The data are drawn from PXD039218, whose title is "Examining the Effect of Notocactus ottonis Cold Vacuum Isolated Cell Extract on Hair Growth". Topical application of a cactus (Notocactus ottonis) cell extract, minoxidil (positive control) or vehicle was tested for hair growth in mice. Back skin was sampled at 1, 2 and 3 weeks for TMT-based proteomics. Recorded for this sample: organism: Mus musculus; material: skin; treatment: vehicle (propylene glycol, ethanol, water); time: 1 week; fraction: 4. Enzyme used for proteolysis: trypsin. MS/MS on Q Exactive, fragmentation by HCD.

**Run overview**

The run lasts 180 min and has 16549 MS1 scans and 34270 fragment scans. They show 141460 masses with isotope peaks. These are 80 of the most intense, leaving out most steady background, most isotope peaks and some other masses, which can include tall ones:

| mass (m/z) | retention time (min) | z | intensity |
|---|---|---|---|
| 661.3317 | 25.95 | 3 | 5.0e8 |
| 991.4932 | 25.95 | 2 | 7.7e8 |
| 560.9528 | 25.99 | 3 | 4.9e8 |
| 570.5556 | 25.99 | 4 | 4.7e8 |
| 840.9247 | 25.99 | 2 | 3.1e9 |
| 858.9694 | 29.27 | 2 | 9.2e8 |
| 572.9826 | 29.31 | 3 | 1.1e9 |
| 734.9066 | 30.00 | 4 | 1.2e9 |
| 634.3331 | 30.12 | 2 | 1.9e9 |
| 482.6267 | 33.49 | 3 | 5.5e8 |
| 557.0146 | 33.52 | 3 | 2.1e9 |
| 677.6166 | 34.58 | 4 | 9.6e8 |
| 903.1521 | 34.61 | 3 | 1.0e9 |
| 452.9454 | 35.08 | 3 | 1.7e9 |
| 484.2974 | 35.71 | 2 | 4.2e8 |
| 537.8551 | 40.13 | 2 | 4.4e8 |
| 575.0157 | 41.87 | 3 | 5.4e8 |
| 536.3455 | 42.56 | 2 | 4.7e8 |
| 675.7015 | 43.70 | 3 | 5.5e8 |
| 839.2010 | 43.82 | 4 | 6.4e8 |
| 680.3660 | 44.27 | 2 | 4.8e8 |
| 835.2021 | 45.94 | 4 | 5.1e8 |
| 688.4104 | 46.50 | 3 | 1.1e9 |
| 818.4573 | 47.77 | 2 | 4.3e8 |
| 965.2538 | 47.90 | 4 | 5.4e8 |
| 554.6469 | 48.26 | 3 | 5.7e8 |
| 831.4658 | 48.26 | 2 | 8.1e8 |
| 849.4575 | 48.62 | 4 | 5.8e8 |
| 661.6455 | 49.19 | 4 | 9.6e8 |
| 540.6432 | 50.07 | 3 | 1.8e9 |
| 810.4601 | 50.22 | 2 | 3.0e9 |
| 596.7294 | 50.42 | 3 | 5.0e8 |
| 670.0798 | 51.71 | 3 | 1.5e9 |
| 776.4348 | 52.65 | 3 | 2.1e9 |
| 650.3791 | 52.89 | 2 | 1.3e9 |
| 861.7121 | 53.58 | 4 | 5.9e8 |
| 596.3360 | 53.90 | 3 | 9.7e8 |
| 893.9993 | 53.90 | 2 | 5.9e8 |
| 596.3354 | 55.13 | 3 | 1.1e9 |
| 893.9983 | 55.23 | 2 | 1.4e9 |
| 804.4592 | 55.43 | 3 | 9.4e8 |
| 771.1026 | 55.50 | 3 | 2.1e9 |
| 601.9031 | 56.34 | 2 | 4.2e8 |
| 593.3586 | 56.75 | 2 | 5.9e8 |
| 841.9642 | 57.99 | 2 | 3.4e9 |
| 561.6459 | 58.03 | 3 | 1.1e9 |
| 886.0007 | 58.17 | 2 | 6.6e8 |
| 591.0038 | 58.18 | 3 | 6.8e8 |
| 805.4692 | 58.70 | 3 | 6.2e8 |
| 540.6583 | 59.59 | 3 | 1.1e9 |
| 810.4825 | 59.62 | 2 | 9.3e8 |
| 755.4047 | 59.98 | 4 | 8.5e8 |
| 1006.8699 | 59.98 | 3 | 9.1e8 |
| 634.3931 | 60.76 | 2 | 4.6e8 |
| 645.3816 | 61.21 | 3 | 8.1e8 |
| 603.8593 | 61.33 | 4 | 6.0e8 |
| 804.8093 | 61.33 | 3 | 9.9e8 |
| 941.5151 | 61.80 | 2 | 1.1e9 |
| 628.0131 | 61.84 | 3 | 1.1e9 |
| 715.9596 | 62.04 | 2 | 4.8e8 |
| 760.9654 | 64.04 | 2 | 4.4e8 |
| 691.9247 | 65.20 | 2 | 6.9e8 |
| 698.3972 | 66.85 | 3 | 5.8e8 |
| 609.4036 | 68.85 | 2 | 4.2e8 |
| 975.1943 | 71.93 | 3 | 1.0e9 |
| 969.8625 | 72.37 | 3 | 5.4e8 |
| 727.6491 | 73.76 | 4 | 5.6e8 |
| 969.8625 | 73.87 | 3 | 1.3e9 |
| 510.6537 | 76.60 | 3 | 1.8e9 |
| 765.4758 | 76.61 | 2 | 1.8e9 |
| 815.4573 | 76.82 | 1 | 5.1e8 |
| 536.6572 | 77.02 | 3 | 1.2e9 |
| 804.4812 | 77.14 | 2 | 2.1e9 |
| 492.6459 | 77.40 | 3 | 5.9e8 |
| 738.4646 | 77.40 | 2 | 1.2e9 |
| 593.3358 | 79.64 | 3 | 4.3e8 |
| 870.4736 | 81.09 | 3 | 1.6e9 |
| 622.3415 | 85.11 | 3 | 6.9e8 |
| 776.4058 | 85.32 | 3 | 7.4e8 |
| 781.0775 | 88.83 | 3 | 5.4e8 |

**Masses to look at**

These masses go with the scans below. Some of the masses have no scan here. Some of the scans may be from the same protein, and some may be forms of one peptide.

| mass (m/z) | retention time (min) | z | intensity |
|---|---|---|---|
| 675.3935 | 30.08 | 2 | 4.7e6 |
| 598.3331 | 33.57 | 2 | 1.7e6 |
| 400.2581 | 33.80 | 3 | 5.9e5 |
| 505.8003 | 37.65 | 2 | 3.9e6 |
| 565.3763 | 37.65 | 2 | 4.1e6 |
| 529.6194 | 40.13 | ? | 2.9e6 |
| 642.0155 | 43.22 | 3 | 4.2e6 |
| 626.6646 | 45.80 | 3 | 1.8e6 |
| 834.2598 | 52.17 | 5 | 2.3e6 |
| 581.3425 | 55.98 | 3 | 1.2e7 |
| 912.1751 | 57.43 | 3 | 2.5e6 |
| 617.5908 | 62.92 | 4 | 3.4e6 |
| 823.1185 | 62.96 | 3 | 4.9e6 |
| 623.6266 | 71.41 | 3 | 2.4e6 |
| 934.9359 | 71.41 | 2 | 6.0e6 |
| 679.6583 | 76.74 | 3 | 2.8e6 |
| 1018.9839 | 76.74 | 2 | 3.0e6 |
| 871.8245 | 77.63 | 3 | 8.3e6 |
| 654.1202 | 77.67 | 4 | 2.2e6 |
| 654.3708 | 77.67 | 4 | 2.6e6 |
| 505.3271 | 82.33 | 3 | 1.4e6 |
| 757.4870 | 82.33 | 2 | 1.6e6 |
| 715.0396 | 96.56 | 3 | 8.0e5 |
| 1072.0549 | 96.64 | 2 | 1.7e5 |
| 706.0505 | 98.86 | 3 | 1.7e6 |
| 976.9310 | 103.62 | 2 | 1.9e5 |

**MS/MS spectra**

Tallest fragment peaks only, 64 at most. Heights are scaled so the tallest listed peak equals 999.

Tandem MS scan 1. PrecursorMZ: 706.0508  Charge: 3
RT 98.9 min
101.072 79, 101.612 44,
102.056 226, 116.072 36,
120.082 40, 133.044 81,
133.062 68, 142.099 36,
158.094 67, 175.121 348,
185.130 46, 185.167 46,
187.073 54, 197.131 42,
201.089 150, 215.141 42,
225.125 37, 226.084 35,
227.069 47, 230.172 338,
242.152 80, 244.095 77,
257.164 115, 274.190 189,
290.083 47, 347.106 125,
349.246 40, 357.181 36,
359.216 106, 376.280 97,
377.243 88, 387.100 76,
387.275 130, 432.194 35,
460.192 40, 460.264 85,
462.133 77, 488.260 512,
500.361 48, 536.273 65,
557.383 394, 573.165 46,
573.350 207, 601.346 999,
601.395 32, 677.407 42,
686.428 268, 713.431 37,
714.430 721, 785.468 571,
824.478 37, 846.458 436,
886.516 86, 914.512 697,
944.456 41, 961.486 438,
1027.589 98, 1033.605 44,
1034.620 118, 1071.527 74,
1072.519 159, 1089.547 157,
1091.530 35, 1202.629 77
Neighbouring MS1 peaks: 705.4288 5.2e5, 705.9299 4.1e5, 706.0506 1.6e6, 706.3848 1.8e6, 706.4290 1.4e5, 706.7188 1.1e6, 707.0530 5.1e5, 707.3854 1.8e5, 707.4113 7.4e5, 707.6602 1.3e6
Fragment matches:
| m/z | ion |
|---|---|
| 175.12 | y1 +R |
| 274.19 | y2 +V |
| 387.28 | y3 +I |
| 500.36 | y4 +L |
| 557.38 | y5 +G |
| 686.43 | y6 +E |
| 846.46 | y7 +C(+57.02) |
| 961.49 | y8 +D |
| 1089.55 | y9 +Q |
| 1202.63 | y10 +L |
| 359.22 | b1 +(+229.16)-E |
| 488.26 | b2 +E |
| 601.35 | b3 +L |
| 714.43 | b4 +I |
| 785.47 | b5 +A |
| 914.51 | b6 +E |
| 1027.59 | b7 +L |
| 158.09 | y1-NH3 |
| 257.16 | y2-NH3 |
| 944.46 | y8-NH3 |
| 1071.53 | y9-H2O |
| 1072.52 | y9-NH3 |
| 536.27 | y9-H2O²⁺ |
| 460.26 | a2 |
| 573.35 | a3 |
| 886.52 | a6 |
| 185.13 | internal IA |
| 187.07 | internal EG |
| 201.09 | internal AE |
| 242.15 | internal LQ |
| 244.10 | internal QD |
| 290.08 | internal C(+57.02)E |
| 347.11 | internal C(+57.02)EG |
| 357.18 | internal LQD |
| 460.19 | internal C(+57.02)EGL |
| 462.13 | internal DC(+57.02)EG |
| 101.07 | immonium Q |
| 102.06 | immonium E |
| 133.04 | immonium C(cam) |
| 230.17 | intact tag |
Interpretation: (+229.16)-EELIAELQDC(+57.02)EGLIVR
Est. probability: 99%
Close rivals: none

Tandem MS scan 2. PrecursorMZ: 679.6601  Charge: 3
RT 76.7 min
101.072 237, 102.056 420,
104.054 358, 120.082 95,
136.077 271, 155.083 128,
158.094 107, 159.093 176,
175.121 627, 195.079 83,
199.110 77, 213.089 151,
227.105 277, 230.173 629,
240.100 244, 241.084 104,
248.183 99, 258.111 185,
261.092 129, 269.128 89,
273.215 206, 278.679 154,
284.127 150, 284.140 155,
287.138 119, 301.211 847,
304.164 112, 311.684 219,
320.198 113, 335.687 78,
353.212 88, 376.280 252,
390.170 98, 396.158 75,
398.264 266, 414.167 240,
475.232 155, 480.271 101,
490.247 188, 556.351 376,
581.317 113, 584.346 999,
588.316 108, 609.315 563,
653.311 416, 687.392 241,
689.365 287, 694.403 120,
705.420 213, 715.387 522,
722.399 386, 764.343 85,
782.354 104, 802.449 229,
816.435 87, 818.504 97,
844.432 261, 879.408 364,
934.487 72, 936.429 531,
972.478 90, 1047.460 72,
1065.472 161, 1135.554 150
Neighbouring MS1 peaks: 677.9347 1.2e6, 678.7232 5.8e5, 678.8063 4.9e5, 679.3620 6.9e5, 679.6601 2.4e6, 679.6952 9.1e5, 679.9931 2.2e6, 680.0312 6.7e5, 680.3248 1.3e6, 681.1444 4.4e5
Fragment matches:
| m/z | ion |
|---|---|
| 175.12 | y1 +R |
| 304.16 | y2 +E |
| 490.25 | y3 +W |
| 653.31 | y4 +Y |
| 782.35 | y5 +E |
| 879.41 | y6 +P |
| 936.43 | y7 +G |
| 1065.47 | y8 +E |
| 301.21 | b1 +(+229.16)-A |
| 398.26 | b2 +P |
| 584.35 | b3 +W |
| 715.39 | b4 +M |
| 844.43 | b5 +E |
| 158.09 | y1-NH3 |
| 287.14 | y2-NH3 |
| 764.34 | y5-H2O |
| 1047.46 | y8-H2O |
| 273.22 | a1 |
| 556.35 | a3 |
| 687.39 | a4 |
| 816.44 | a5 |
| 155.08 | internal GP |
| 199.11 | internal PE-CO |
| 227.11 | internal PE |
| 240.10 | internal EQ-H2O |
| 258.11 | internal EQ |
| 261.09 | internal ME |
| 284.13 | internal EGP |
| 284.14 | internal PW |
| 390.17 | internal PEY |
| 101.07 | immonium Q |
| 102.06 | immonium E |
| 104.05 | immonium M |
| 136.08 | immonium Y |
| 159.09 | immonium W |
| 230.17 | intact tag |
Interpretation: (+229.16)-APWMEQEGPEYWER
Est. probability: 99%
Close rivals: none

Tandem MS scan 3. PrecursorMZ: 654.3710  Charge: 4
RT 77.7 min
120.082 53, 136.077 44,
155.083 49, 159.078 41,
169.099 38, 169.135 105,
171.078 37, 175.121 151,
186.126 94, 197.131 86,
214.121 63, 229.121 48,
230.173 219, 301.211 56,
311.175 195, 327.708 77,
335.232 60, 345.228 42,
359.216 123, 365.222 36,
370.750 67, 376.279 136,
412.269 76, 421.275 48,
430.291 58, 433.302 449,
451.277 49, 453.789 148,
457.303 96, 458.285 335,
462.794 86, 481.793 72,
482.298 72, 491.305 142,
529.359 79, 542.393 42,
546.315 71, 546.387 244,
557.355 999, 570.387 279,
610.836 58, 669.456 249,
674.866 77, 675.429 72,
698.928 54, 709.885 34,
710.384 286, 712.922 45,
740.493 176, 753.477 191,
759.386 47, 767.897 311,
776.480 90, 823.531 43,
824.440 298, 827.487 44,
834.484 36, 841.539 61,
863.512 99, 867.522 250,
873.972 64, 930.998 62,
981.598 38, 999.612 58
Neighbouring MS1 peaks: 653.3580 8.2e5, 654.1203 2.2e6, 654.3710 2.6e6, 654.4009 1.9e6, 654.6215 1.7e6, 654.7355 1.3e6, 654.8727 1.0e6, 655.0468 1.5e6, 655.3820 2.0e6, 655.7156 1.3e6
Fragment matches:
| m/z | ion |
|---|---|
| 175.12 | y1 +R |
| 345.23 | y3 +VA |
| 481.79 | y6²⁺ +MK(+229.16)E |
| 546.32 | y7²⁺ +E |
| 610.84 | y8²⁺ +E |
| 674.87 | y9²⁺ +Q |
| 710.38 | y10²⁺ +A |
| 767.90 | y11²⁺ +D |
| 824.44 | y12²⁺ +L |
| 873.97 | y13²⁺ +V |
| 931.00 | y14²⁺ +N |
| 359.22 | b1 +(+229.16)-E |
| 458.29 | b2 +V |
| 557.36 | b3 +V |
| 753.48 | b5 +PV |
| 867.52 | b6 +N |
| 759.39 | y11-NH3²⁺ |
| 430.29 | a2 |
| 529.36 | a3 |
| 169.14 | internal VP-CO |
| 186.13 | internal VN-CO |
| 197.13 | internal VP |
| 214.12 | internal VN |
| 229.12 | internal LD |
| 311.18 | internal PVN |
| 230.17 | intact tag |
| 482.30 | y6²⁺ isotope |
Interpretation: (+229.16)-EVVPVNVLDAQEEMK(+229.16)EVAR via the M+1 peak
Est. probability: 99%
Close rivals: none

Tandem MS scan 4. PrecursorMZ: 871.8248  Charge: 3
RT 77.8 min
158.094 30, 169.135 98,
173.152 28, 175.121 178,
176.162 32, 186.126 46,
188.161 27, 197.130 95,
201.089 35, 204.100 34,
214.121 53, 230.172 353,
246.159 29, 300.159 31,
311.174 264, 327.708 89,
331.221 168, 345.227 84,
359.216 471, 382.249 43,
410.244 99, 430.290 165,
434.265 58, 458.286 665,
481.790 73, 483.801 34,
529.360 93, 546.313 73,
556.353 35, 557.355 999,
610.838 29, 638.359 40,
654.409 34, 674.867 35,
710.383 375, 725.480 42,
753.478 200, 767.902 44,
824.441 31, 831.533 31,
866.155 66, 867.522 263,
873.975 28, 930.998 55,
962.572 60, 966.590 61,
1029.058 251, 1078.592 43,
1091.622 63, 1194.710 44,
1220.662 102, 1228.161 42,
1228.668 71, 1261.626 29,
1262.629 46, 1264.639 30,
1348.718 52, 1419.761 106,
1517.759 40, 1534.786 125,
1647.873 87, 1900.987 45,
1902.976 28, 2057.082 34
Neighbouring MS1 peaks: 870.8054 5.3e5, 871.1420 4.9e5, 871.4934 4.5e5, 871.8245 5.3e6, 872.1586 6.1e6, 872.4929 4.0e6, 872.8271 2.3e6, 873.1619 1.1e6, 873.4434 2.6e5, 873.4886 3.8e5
Fragment matches:
| m/z | ion |
|---|---|
| 175.12 | y1 +R |
| 246.16 | y2 +A |
| 345.23 | y3 +V |
| 831.53 | y5 +K(+229.16)E |
| 962.57 | y6 +M |
| 481.79 | y6²⁺ |
| 1091.62 | y7 +E |
| 546.31 | y7²⁺ |
| 1220.66 | y8 +E |
| 610.84 | y8²⁺ |
| 1348.72 | y9 +Q |
| 674.87 | y9²⁺ |
| 1419.76 | y10 +A |
| 710.38 | y10²⁺ |
| 1534.79 | y11 +D |
| 767.90 | y11²⁺ |
| 1647.87 | y12 +L |
| 824.44 | y12²⁺ |
| 873.98 | y13²⁺ +V |
| 931.00 | y14²⁺ +N |
| 1029.06 | y16²⁺ +PV |
| 1078.59 | y17²⁺ +V |
| 359.22 | b1 +(+229.16)-E |
| 458.29 | b2 +V |
| 557.36 | b3 +V |
| 654.41 | b4 +P |
| 753.48 | b5 +V |
| 867.52 | b6 +N |
| 966.59 | b7 +V |
| 1194.71 | b9 +LD |
| 158.09 | y1-NH3 |
| 1517.76 | y11-NH3 |
| 331.22 | a1 |
| 430.29 | a2 |
| 529.36 | a3 |
| 725.48 | a5 |
| 866.16 | precursor-NH3³⁺ |
| 169.14 | internal VP-CO |
| 186.13 | internal VN-CO |
| 197.13 | internal VP |
| 214.12 | internal VN |
| 300.16 | internal LDA |
| 311.17 | internal PVN |
| 410.24 | internal VPVN |
| 638.36 | internal PVNVLD |
| 230.17 | intact tag |
Interpretation: (+229.16)-EVVPVNVLDAQEEMK(+229.16)EVAR
Est. probability: 99%
Close rivals: none

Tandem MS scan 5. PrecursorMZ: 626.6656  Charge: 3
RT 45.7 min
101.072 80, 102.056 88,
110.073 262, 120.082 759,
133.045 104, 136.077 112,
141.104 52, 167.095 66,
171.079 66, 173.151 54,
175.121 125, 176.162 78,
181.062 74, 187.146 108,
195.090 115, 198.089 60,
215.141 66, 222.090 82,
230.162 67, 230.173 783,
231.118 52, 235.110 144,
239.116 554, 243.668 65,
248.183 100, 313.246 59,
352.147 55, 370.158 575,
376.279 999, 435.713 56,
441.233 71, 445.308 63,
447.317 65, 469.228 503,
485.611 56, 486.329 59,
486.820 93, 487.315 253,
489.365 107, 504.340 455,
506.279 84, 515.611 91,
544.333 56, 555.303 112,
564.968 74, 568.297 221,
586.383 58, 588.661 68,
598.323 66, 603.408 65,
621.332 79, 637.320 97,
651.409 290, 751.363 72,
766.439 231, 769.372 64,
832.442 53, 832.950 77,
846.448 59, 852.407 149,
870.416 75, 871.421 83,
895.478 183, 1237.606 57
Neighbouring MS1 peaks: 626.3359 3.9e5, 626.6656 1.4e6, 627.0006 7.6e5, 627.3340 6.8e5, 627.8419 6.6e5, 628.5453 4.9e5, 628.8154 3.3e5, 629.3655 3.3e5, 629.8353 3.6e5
Fragment matches:
| m/z | ion |
|---|---|
| 376.28 | y1 +K(+229.16) |
| 504.34 | y2 +Q |
| 651.41 | y3 +F |
| 766.44 | y4 +D |
| 895.48 | y5 +E |
| 239.12 | b2 +TH |
| 370.16 | b3 +M |
| 469.23 | b4 +V |
| 568.30 | b5 +V |
| 769.37 | b7 +SN |
| 870.42 | b8 +T |
| 435.71 | b8²⁺ |
| 486.33 | y2-H2O |
| 487.32 | y2-NH3 |
| 352.15 | b3-H2O |
| 637.32 | b6-H2O |
| 751.36 | b7-H2O |
| 852.41 | b8-H2O |
| 441.23 | a4 |
| 187.15 | internal TL-CO |
| 215.14 | internal TL |
| 231.12 | internal MV |
| 101.07 | immonium Q |
| 102.06 | immonium E |
| 110.07 | immonium H |
| 120.08 | immonium F |
| 230.17 | intact tag |
| 871.42 | b8 isotope |
Interpretation: THMVVSNTLEDFQK(+229.16)
Est. probability: 99%
Close rivals: none

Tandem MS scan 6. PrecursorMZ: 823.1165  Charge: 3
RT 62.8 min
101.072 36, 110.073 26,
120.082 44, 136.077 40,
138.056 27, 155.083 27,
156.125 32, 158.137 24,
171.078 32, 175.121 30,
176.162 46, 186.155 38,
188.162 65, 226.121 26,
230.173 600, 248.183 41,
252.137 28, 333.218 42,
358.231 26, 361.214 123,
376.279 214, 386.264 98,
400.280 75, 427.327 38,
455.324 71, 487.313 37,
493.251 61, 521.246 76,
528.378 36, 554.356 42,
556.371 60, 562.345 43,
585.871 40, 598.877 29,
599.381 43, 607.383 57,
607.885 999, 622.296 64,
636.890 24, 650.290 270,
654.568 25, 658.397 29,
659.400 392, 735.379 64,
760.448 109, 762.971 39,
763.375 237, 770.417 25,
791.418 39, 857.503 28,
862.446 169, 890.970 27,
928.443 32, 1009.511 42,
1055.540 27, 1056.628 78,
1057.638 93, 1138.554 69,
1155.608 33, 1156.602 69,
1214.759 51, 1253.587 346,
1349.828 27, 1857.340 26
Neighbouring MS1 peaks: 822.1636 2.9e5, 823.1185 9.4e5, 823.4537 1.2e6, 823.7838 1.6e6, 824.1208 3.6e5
Fragment matches:
| m/z | ion |
|---|---|
| 376.28 | y1 +K(+229.16) |
| 562.35 | y3 +GE |
| 659.40 | y4 +P |
| 760.45 | y5 +T |
| 1214.76 | y7 +PK(+229.16) |
| 607.89 | y7²⁺ |
| 361.21 | b1 +(+229.16)-M |
| 521.25 | b2 +C(+57.02) |
| 650.29 | b3 +E |
| 763.38 | b4 +I |
| 862.45 | b5 +V |
| 1009.51 | b6 +F |
| 1138.55 | b7 +E |
| 1253.59 | b8 +D |
| 487.31 | y2-H2O |
| 598.88 | y7-H2O²⁺ |
| 333.22 | a1 |
| 493.25 | a2 |
| 622.30 | a3 |
| 735.38 | a4 |
| 155.08 | internal PG |
| 427.33 | internal PK(+229.16)-CO |
| 455.32 | internal PK(+229.16) |
| 556.37 | internal PK(+229.16)T |
| 120.08 | immonium F |
| 230.17 | intact tag |
| 599.38 | y7-H2O²⁺ isotope |
Interpretation: (+229.16)-MC(+57.02)EIVFEDPK(+229.16)TPGEK(+229.16)
Est. probability: 99%
Close rivals: none

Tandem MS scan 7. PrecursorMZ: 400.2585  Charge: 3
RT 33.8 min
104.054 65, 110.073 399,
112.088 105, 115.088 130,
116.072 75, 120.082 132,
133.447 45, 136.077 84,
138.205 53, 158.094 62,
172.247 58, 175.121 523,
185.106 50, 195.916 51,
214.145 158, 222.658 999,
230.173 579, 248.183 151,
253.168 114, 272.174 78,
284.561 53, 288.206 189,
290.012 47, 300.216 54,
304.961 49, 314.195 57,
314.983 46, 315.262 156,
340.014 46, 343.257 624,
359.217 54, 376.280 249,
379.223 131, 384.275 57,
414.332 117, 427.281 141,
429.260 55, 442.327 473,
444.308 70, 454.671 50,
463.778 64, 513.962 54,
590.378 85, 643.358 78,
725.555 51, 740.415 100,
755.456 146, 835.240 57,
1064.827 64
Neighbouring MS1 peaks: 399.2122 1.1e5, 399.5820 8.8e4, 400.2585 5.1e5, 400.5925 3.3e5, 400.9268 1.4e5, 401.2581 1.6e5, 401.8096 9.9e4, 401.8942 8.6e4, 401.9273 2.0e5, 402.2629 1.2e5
Fragment matches:
| m/z | ion |
|---|---|
| 175.12 | y1 +R |
| 444.31 | y3 +LR |
| 222.66 | y3²⁺ |
| 379.22 | y6²⁺ +PTD |
| 343.26 | b1 +(+229.16)-L |
| 442.33 | b2 +V |
| 755.46 | b5 +PTD |
| 158.09 | y1-NH3 |
| 314.20 | y2-NH3 |
| 427.28 | y3-NH3 |
| 214.15 | y3-NH3²⁺ |
| 643.36 | y5-NH3 |
| 740.42 | y6-NH3 |
| 315.26 | a1 |
| 414.33 | a2 |
| 112.09 | immonium R-NH3 |
| 230.17 | intact tag |
Interpretation: (+229.16)-LVPTDLRR
Est. probability: 90%
Close rivals: none

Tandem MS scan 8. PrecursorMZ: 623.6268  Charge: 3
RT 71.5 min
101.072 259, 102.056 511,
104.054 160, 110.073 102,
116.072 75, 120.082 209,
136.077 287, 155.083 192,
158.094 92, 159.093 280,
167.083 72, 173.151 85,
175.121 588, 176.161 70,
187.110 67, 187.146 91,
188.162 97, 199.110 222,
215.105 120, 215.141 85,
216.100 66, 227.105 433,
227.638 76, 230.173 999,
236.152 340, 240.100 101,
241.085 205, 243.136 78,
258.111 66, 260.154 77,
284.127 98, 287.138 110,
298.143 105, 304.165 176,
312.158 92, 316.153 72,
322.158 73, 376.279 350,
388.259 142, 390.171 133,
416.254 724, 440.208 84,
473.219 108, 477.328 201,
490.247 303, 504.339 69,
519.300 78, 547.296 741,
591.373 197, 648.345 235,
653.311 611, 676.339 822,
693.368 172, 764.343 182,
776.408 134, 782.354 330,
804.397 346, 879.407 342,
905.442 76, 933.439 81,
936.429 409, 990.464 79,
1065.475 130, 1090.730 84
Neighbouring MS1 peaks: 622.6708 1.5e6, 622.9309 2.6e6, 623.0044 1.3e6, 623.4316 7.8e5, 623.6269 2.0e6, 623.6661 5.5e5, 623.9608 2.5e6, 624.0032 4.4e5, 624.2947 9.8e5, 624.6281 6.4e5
Compared with scan 2, this peptide measures about 168.10 Da lighter. The peaks in common include that scan's y1, y2, y3, y4, y5, y6, y7 and y8. Shifted by that mass: scan 2's b3 to 416.25 (b1 here), b4 to 547.30 (b2 here), b5 to 676.34 (b3 here).
Fragment matches:
| m/z | ion |
|---|---|
| 175.12 | y1 +R |
| 304.17 | y2 +E |
| 490.25 | y3 +W |
| 653.31 | y4 +Y |
| 782.35 | y5 +E |
| 879.41 | y6 +P |
| 440.21 | y6²⁺ |
| 936.43 | y7 +G |
| 1065.48 | y8 +E |
| 416.25 | b1 +(+229.16)-W |
| 547.30 | b2 +M |
| 676.34 | b3 +E |
| 804.40 | b4 +Q |
| 933.44 | b5 +E |
| 990.46 | b6 +G |
| 158.09 | y1-NH3 |
| 287.14 | y2-NH3 |
| 473.22 | y3-NH3 |
| 764.34 | y5-H2O |
| 388.26 | a1 |
| 519.30 | a2 |
| 648.35 | a3 |
| 776.41 | a4 |
| 905.44 | a5 |
| 155.08 | internal GP |
| 199.11 | internal PE-CO |
| 227.11 | internal PE |
| 240.10 | internal EQ-H2O |
| 258.11 | internal EQ |
| 284.13 | internal EGP |
| 390.17 | internal PEY |
| 101.07 | immonium Q |
| 102.06 | immonium E |
| 104.05 | immonium M |
| 136.08 | immonium Y |
| 159.09 | immonium W |
| 230.17 | intact tag |
Interpretation: (+229.16)-WMEQEGPEYWER
Est. probability: 99%
Close rivals: none

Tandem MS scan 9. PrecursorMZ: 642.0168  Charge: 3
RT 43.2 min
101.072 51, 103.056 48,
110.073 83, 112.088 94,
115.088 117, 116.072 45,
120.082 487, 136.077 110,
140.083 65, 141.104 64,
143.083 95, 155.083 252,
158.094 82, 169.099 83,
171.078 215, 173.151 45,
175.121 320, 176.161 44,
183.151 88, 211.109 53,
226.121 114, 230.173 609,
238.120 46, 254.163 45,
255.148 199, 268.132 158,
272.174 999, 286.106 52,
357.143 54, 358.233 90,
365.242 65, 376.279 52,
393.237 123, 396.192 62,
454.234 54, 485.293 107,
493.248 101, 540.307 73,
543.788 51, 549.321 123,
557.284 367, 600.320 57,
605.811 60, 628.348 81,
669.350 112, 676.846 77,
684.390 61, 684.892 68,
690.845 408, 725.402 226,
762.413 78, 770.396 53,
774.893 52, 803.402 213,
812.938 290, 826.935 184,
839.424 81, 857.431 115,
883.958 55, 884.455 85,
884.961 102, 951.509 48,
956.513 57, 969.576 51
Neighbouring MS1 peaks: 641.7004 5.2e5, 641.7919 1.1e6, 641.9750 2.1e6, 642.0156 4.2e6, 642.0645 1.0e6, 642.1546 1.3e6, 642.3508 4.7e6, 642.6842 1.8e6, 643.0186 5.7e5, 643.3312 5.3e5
Fragment matches:
| m/z | ion |
|---|---|
| 175.12 | y1 +R |
| 272.17 | y2 +P |
| 628.35 | y6 |
| 725.40 | y7 +P |
| 393.24 | b1 +(+229.16)-Y |
| 540.31 | b2 +F |
| 669.35 | b3 +E |
| 770.40 | b4 +T |
| 857.43 | b5 +S |
| 600.32 | b8²⁺ +VSR |
| 762.41 | b12²⁺ |
| 826.94 | b13²⁺ +E |
| 158.09 | y1-NH3 |
| 254.16 | y2-H2O |
| 255.15 | y2-NH3 |
| 951.51 | y9-NH3 |
| 839.42 | b5-H2O |
| 365.24 | a1 |
| 155.08 | internal PG |
| 454.23 | internal PGLGE |
| 112.09 | immonium R-NH3 |
| 120.08 | immonium F |
| 136.08 | immonium Y |
| 230.17 | intact tag |
Interpretation: (+229.16)-YFETSVSRPGLGEPR
Est. probability: 99%
Close rivals: none

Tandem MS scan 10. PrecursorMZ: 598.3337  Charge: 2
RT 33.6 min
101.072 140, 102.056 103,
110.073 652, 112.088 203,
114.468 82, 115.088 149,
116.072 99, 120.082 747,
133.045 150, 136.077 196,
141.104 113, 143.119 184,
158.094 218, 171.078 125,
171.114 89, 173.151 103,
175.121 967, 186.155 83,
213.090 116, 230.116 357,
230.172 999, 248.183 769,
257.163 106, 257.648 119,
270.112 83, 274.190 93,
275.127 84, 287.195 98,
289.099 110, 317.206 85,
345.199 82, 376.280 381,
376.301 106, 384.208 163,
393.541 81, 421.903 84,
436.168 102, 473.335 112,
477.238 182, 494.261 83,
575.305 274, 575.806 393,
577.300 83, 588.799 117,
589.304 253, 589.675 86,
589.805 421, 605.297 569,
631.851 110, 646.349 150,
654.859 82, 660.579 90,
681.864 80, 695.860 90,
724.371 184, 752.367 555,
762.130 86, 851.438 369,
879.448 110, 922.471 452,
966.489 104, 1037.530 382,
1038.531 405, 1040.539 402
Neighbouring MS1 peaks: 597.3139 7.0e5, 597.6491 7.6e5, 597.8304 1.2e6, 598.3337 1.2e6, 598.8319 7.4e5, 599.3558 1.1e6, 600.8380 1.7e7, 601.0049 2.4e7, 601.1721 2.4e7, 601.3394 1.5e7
Fragment matches:
| m/z | ion |
|---|---|
| 175.12 | y1 +R |
| 274.19 | y2 +V |
| 317.21 | b1 +(+229.16)-S |
| 477.24 | b2 +C(+57.02) |
| 605.30 | b3 +Q |
| 752.37 | b4 +F |
| 851.44 | b5 +V |
| 922.47 | b6 +A |
| 158.09 | y1-NH3 |
| 257.16 | y2-NH3 |
| 577.30 | a3 |
| 724.37 | a4 |
| 436.17 | internal C(+57.02)QF |
| 101.07 | immonium Q |
| 112.09 | immonium R-NH3 |
| 120.08 | immonium F |
| 133.05 | immonium C(cam) |
| 230.17 | intact tag |
Interpretation: (+229.16)-SC(+57.02)QFVAVR
Est. probability: 99%
Close rivals: none

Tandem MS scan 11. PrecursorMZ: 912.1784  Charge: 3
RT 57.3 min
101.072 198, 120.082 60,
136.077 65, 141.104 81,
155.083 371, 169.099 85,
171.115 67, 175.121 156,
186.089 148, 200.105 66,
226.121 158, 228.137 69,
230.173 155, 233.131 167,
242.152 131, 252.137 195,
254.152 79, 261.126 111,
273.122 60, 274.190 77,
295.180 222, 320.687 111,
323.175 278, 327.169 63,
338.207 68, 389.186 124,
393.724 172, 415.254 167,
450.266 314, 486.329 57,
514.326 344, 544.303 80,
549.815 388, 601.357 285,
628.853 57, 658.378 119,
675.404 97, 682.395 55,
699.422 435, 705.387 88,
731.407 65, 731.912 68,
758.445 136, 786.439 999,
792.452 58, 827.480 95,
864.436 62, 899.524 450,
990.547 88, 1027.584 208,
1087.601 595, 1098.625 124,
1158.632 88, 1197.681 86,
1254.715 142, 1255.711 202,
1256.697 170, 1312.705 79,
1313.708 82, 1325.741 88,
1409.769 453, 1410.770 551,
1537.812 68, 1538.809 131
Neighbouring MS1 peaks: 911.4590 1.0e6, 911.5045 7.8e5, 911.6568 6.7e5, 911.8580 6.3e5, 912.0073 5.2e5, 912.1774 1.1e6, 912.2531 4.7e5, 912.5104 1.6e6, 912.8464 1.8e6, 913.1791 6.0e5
Fragment matches:
| m/z | ion |
|---|---|
| 175.12 | y1 +R |
| 274.19 | y2 +V |
| 699.42 | y6 |
| 827.48 | y7 +Q |
| 990.55 | y8 +Y |
| 1087.60 | y9 +P |
| 544.30 | y9²⁺ |
| 1158.63 | y10 +A |
| 1312.71 | y12 +GP |
| 1409.77 | y13 +P |
| 705.39 | y13²⁺ |
| 415.25 | b2 +(+229.16)-GQ |
| 514.33 | b3 +V |
| 601.36 | b4 +S |
| 658.38 | b5 +G |
| 786.44 | b6 +Q |
| 899.52 | b7 +I |
| 1027.58 | b8 +Q |
| 1098.63 | b9 +A |
| 1197.68 | b10 +V |
| 1254.72 | b11 +G |
| 1325.74 | b12 +A |
| 682.40 | y6-NH3 |
| 486.33 | a3 |
| 758.45 | a6 |
| 141.10 | internal AP-CO |
| 155.08 | internal PG |
| 169.10 | internal AP |
| 171.12 | internal AV |
| 186.09 | internal GQ |
| 200.11 | internal QA |
| 226.12 | internal QP |
| 228.14 | internal QV |
| 233.13 | internal PY-CO |
| 242.15 | internal QI |
| 252.14 | internal PGP |
| 261.13 | internal PY |
| 273.12 | internal SGQ |
| 323.18 | internal APGP |
| 327.17 | internal PQT |
| 389.19 | internal PYQ |
| 101.07 | immonium Q |
| 136.08 | immonium Y |
| 230.17 | intact tag |
| 1255.71 | b11 isotope |
| 1313.71 | y12 isotope |
| 1410.77 | y13 isotope |
Interpretation: (+229.16)-GQVSGQIQAVGAPGPAPYQPQTVVR
Est. probability: 99%
Close rivals: none

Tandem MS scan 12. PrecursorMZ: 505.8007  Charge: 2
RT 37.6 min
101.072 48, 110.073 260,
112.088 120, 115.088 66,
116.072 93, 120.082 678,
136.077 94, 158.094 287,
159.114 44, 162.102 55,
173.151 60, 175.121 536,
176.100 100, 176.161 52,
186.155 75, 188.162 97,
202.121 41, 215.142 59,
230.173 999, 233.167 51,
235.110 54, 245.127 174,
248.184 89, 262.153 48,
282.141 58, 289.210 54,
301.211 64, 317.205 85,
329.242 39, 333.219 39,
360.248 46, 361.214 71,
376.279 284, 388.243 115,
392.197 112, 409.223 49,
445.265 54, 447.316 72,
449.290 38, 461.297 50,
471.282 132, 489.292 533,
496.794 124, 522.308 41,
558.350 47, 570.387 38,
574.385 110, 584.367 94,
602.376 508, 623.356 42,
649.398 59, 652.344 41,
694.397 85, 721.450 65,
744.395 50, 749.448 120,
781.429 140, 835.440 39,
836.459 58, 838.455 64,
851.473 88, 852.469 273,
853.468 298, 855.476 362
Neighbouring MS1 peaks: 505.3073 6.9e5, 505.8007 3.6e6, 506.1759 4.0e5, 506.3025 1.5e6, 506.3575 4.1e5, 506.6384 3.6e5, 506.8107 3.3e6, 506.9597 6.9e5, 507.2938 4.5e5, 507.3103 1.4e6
Fragment matches:
| m/z | ion |
|---|---|
| 175.12 | y1 +R |
| 262.15 | y2 +S |
| 409.22 | y3 +F |
| 522.31 | y4 +L |
| 623.36 | y5 +T |
| 694.40 | y6 +A |
| 317.21 | b1 +(+229.16)-S |
| 388.24 | b2 +A |
| 489.29 | b3 +T |
| 602.38 | b4 +L |
| 749.45 | b5 +F |
| 158.09 | y1-NH3 |
| 245.13 | y2-NH3 |
| 392.20 | y3-NH3 |
| 471.28 | b3-H2O |
| 584.37 | b4-H2O |
| 289.21 | a1 |
| 360.25 | a2 |
| 461.30 | a3 |
| 574.39 | a4 |
| 721.45 | a5 |
| 496.79 | precursor-H2O²⁺ |
| 215.14 | internal TL |
| 235.11 | internal FS |
| 112.09 | immonium R-NH3 |
| 120.08 | immonium F |
| 230.17 | intact tag |
Interpretation: (+229.16)-SATLFSR
Est. probability: 99%
Close rivals: none

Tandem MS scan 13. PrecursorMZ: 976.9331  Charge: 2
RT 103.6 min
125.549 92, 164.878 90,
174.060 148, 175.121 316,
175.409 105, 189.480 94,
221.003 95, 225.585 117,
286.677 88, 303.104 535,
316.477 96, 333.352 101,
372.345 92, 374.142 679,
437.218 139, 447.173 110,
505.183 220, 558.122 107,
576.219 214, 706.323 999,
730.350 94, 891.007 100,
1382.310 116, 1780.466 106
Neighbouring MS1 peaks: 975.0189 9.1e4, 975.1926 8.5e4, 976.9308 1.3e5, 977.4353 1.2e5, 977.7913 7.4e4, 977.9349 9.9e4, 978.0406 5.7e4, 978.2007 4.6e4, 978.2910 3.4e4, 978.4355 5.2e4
Fragment matches:
| m/z | ion |
|---|---|
| 175.12 | y1 +R |
| 437.22 | y3 +FD |
| 706.32 | y6 +PGD |
| 174.06 | b1 +(+42.01)-M |
| 303.10 | b2 +E |
| 374.14 | b3 +A |
| 505.18 | b4 +M |
| 576.22 | b5 +A |
Interpretation: (+42.01)-MEAMAASTSLPDPGDFDR
Est. probability: 90%
Close rivals: none

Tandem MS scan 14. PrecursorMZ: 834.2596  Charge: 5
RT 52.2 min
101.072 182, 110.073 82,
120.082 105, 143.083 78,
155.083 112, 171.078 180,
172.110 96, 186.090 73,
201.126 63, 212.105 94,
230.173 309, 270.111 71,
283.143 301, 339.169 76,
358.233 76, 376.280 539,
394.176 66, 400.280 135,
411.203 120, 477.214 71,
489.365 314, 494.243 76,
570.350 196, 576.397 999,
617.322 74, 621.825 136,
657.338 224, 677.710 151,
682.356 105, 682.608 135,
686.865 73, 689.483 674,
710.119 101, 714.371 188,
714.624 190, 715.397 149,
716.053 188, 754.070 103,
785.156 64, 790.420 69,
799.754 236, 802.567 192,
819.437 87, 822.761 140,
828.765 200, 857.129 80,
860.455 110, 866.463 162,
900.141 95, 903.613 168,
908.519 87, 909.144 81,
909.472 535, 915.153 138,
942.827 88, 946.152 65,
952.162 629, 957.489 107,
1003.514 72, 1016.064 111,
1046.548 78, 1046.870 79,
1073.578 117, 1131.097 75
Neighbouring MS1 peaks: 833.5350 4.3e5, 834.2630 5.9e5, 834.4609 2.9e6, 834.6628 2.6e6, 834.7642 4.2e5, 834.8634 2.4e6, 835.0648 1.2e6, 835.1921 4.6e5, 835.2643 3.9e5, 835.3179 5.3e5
Fragment matches:
| m/z | ion |
|---|---|
| 376.28 | y1 +K(+229.16) |
| 489.37 | y2 +L |
| 576.40 | y3 +S |
| 689.48 | y4 +I |
| 802.57 | y5 +L |
| 903.61 | y6 +T |
| 358.23 | b1 +(+229.16)-Q |
| 957.49 | b6 |
| 715.40 | b8²⁺ +K(+229.16)D |
| 1016.06 | b11²⁺ +K(+229.16)ED |
| 677.71 | b11³⁺ |
| 1073.58 | b12²⁺ +D |
| 716.05 | b12³⁺ |
| 754.07 | b14³⁺ +GG |
| 799.75 | b15³⁺ +H |
| 828.77 | b16³⁺ +S |
| 866.46 | b17³⁺ +L |
| 909.47 | b18³⁺ +E |
| 952.16 | b19³⁺ +Q |
| 1003.51 | b21³⁺ +PG |
| 155.08 | internal PG |
| 186.09 | internal GQ |
| 201.13 | internal SL |
| 283.14 | internal QPG |
| 411.20 | internal QPGQ |
| 101.07 | immonium Q |
| 110.07 | immonium H |
| 230.17 | intact tag |
Interpretation: (+229.16)-QLQDQDK(+229.16)DK(+229.16)EDDGGHSLEQPGQQTLISLK(+229.16)
Est. probability: 99%
Close rivals: none

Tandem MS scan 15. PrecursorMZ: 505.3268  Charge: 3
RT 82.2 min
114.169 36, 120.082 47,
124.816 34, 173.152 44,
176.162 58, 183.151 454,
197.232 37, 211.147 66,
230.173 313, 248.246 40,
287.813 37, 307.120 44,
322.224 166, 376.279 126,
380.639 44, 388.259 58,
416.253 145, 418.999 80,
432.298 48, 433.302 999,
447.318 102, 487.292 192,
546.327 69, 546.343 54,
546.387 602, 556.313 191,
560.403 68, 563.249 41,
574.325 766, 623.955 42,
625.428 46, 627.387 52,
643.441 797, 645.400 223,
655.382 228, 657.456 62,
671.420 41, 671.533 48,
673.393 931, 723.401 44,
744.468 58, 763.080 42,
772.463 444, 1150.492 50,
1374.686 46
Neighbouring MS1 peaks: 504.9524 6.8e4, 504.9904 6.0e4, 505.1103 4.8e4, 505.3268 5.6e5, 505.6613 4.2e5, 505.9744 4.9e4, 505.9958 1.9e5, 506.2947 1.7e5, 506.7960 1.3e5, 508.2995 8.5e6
Fragment matches:
| m/z | ion |
|---|---|
| 376.28 | y1 +K(+229.16) |
| 433.30 | y2 +G |
| 546.39 | y3 +L |
| 643.44 | y4 +P |
| 322.22 | y4²⁺ |
| 416.25 | b1 +(+229.16)-W |
| 487.29 | b2 +A |
| 574.33 | b3 +S |
| 673.39 | b4 +V |
| 772.46 | b5 +V |
| 625.43 | y4-H2O |
| 556.31 | b3-H2O |
| 655.38 | b4-H2O |
| 388.26 | a1 |
| 546.33 | a3 |
| 645.40 | a4 |
| 744.47 | a5 |
| 183.15 | internal PL-CO |
| 211.15 | internal PL |
| 230.17 | intact tag |
Interpretation: (+229.16)-WASVVVPLGK(+229.16)
Est. probability: 99%
Close rivals: none

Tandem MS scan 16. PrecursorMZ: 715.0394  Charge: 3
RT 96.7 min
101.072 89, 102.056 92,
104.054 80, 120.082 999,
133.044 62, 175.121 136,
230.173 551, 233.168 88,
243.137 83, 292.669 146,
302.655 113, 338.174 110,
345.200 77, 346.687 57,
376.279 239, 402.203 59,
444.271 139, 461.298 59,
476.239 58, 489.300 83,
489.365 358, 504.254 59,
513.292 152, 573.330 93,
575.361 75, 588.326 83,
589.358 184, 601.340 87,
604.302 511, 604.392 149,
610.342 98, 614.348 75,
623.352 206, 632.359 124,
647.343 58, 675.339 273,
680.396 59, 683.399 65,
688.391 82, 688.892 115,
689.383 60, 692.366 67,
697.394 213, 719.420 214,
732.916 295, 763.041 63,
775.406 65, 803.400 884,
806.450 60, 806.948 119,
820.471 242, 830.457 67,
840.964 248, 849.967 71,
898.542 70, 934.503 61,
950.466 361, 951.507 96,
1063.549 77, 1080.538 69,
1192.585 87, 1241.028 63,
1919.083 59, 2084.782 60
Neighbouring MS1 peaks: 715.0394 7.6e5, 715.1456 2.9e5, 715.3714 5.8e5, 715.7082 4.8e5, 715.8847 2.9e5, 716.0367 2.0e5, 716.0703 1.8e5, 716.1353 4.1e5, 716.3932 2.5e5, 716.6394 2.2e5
Fragment matches:
| m/z | ion |
|---|---|
| 489.37 | y2 +K(+229.16)L |
| 604.39 | y3 +D |
| 719.42 | y4 +D |
| 820.47 | y5 +T |
| 951.51 | y6 +M |
| 345.20 | b1 +(+229.16)-D |
| 444.27 | b2 +V |
| 604.30 | b3 +C(+57.02) |
| 675.34 | b4 +A |
| 803.40 | b5 +Q |
| 950.47 | b6 +F |
| 1063.55 | b7 +L |
| 1192.59 | b8 +E |
| 588.33 | y8-H2O²⁺ |
| 647.34 | a4 |
| 775.41 | a5 |
| 243.14 | internal LE |
| 101.07 | immonium Q |
| 102.06 | immonium E |
| 104.05 | immonium M |
| 120.08 | immonium F |
| 133.04 | immonium C(cam) |
| 230.17 | intact tag |
Interpretation: (+229.16)-DVC(+57.02)AQFLEMTDDK(+229.16)L
Est. probability: 99%
Close rivals: none

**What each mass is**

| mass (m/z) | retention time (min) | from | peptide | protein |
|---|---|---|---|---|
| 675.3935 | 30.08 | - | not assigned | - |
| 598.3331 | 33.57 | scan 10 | (+229.16)-SC(+57.02)QFVAVR | Eprs1 |
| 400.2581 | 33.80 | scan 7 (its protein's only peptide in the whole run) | (+229.16)-LVPTDLRR | Nudt14 (rests on one peptide) |
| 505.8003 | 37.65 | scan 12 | (+229.16)-SATLFSR | Acly |
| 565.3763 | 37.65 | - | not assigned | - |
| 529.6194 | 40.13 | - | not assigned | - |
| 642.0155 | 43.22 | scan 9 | (+229.16)-YFETSVSRPGLGEPR | H2-Q10 |
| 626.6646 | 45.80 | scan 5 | THMVVSNTLEDFQK(+229.16) | Eprs1 |
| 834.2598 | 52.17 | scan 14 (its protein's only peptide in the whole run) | (+229.16)-QLQDQDK(+229.16)DK(+229.16)EDDGGHSLEQPGQQTLISLK(+229.16) | Lsp1 (rests on one peptide) |
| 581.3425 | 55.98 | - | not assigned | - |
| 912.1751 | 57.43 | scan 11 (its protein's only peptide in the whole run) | (+229.16)-GQVSGQIQAVGAPGPAPYQPQTVVR | Kplce (rests on one peptide) |
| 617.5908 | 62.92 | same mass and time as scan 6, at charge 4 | (+229.16)-MC(+57.02)EIVFEDPK(+229.16)TPGEK(+229.16) | Eprs1 |
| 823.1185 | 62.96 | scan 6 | (+229.16)-MC(+57.02)EIVFEDPK(+229.16)TPGEK(+229.16) | Eprs1 |
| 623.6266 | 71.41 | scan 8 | (+229.16)-WMEQEGPEYWER | H2-Q10 (or a close relative) |
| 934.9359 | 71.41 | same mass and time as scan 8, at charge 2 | (+229.16)-WMEQEGPEYWER | H2-Q10 (or a close relative) |
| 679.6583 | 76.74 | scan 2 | (+229.16)-APWMEQEGPEYWER | H2-Q10 (or a close relative) |
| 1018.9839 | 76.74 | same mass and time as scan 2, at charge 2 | (+229.16)-APWMEQEGPEYWER | H2-Q10 (or a close relative) |
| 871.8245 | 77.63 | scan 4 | (+229.16)-EVVPVNVLDAQEEMK(+229.16)EVAR | Eprs1 |
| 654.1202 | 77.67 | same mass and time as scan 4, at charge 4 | (+229.16)-EVVPVNVLDAQEEMK(+229.16)EVAR | Eprs1 |
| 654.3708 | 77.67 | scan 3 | (+229.16)-EVVPVNVLDAQEEMK(+229.16)EVAR via the M+1 peak | Eprs1 |
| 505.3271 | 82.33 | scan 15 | (+229.16)-WASVVVPLGK(+229.16) | H2-Q10 (or a close relative) |
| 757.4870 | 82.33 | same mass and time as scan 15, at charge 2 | (+229.16)-WASVVVPLGK(+229.16) | H2-Q10 (or a close relative) |
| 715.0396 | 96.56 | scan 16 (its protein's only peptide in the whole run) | (+229.16)-DVC(+57.02)AQFLEMTDDK(+229.16)L | Wdr45b (rests on one peptide) |
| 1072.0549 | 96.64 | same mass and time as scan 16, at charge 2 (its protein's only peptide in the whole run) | (+229.16)-DVC(+57.02)AQFLEMTDDK(+229.16)L | Wdr45b (rests on one peptide) |
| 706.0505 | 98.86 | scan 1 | (+229.16)-EELIAELQDC(+57.02)EGLIVR | Phgdh |
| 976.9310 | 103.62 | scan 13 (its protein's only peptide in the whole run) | (+42.01)-MEAMAASTSLPDPGDFDR | Vdr (rests on one peptide) |

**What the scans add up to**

- Scans 2, 8, 9 and 15: 4 peptides of H-2 class I histocompatibility antigen, Q10 alpha chain (H2-Q10, P01898, Mus musculus). These scans cover residues 31-45, 73-86 and 268-277 of its 325 residues. 3 of the peptides could also come from a close relative.
- Scans 3, 4, 5, 6 and 10: 4 peptides of Bifunctional glutamate/proline--tRNA ligase (Eprs1, Q8CGC7, Mus musculus). These scans cover residues 514-532, 1251-1265, 1376-1383 and 1422-1435 of its 1512 residues.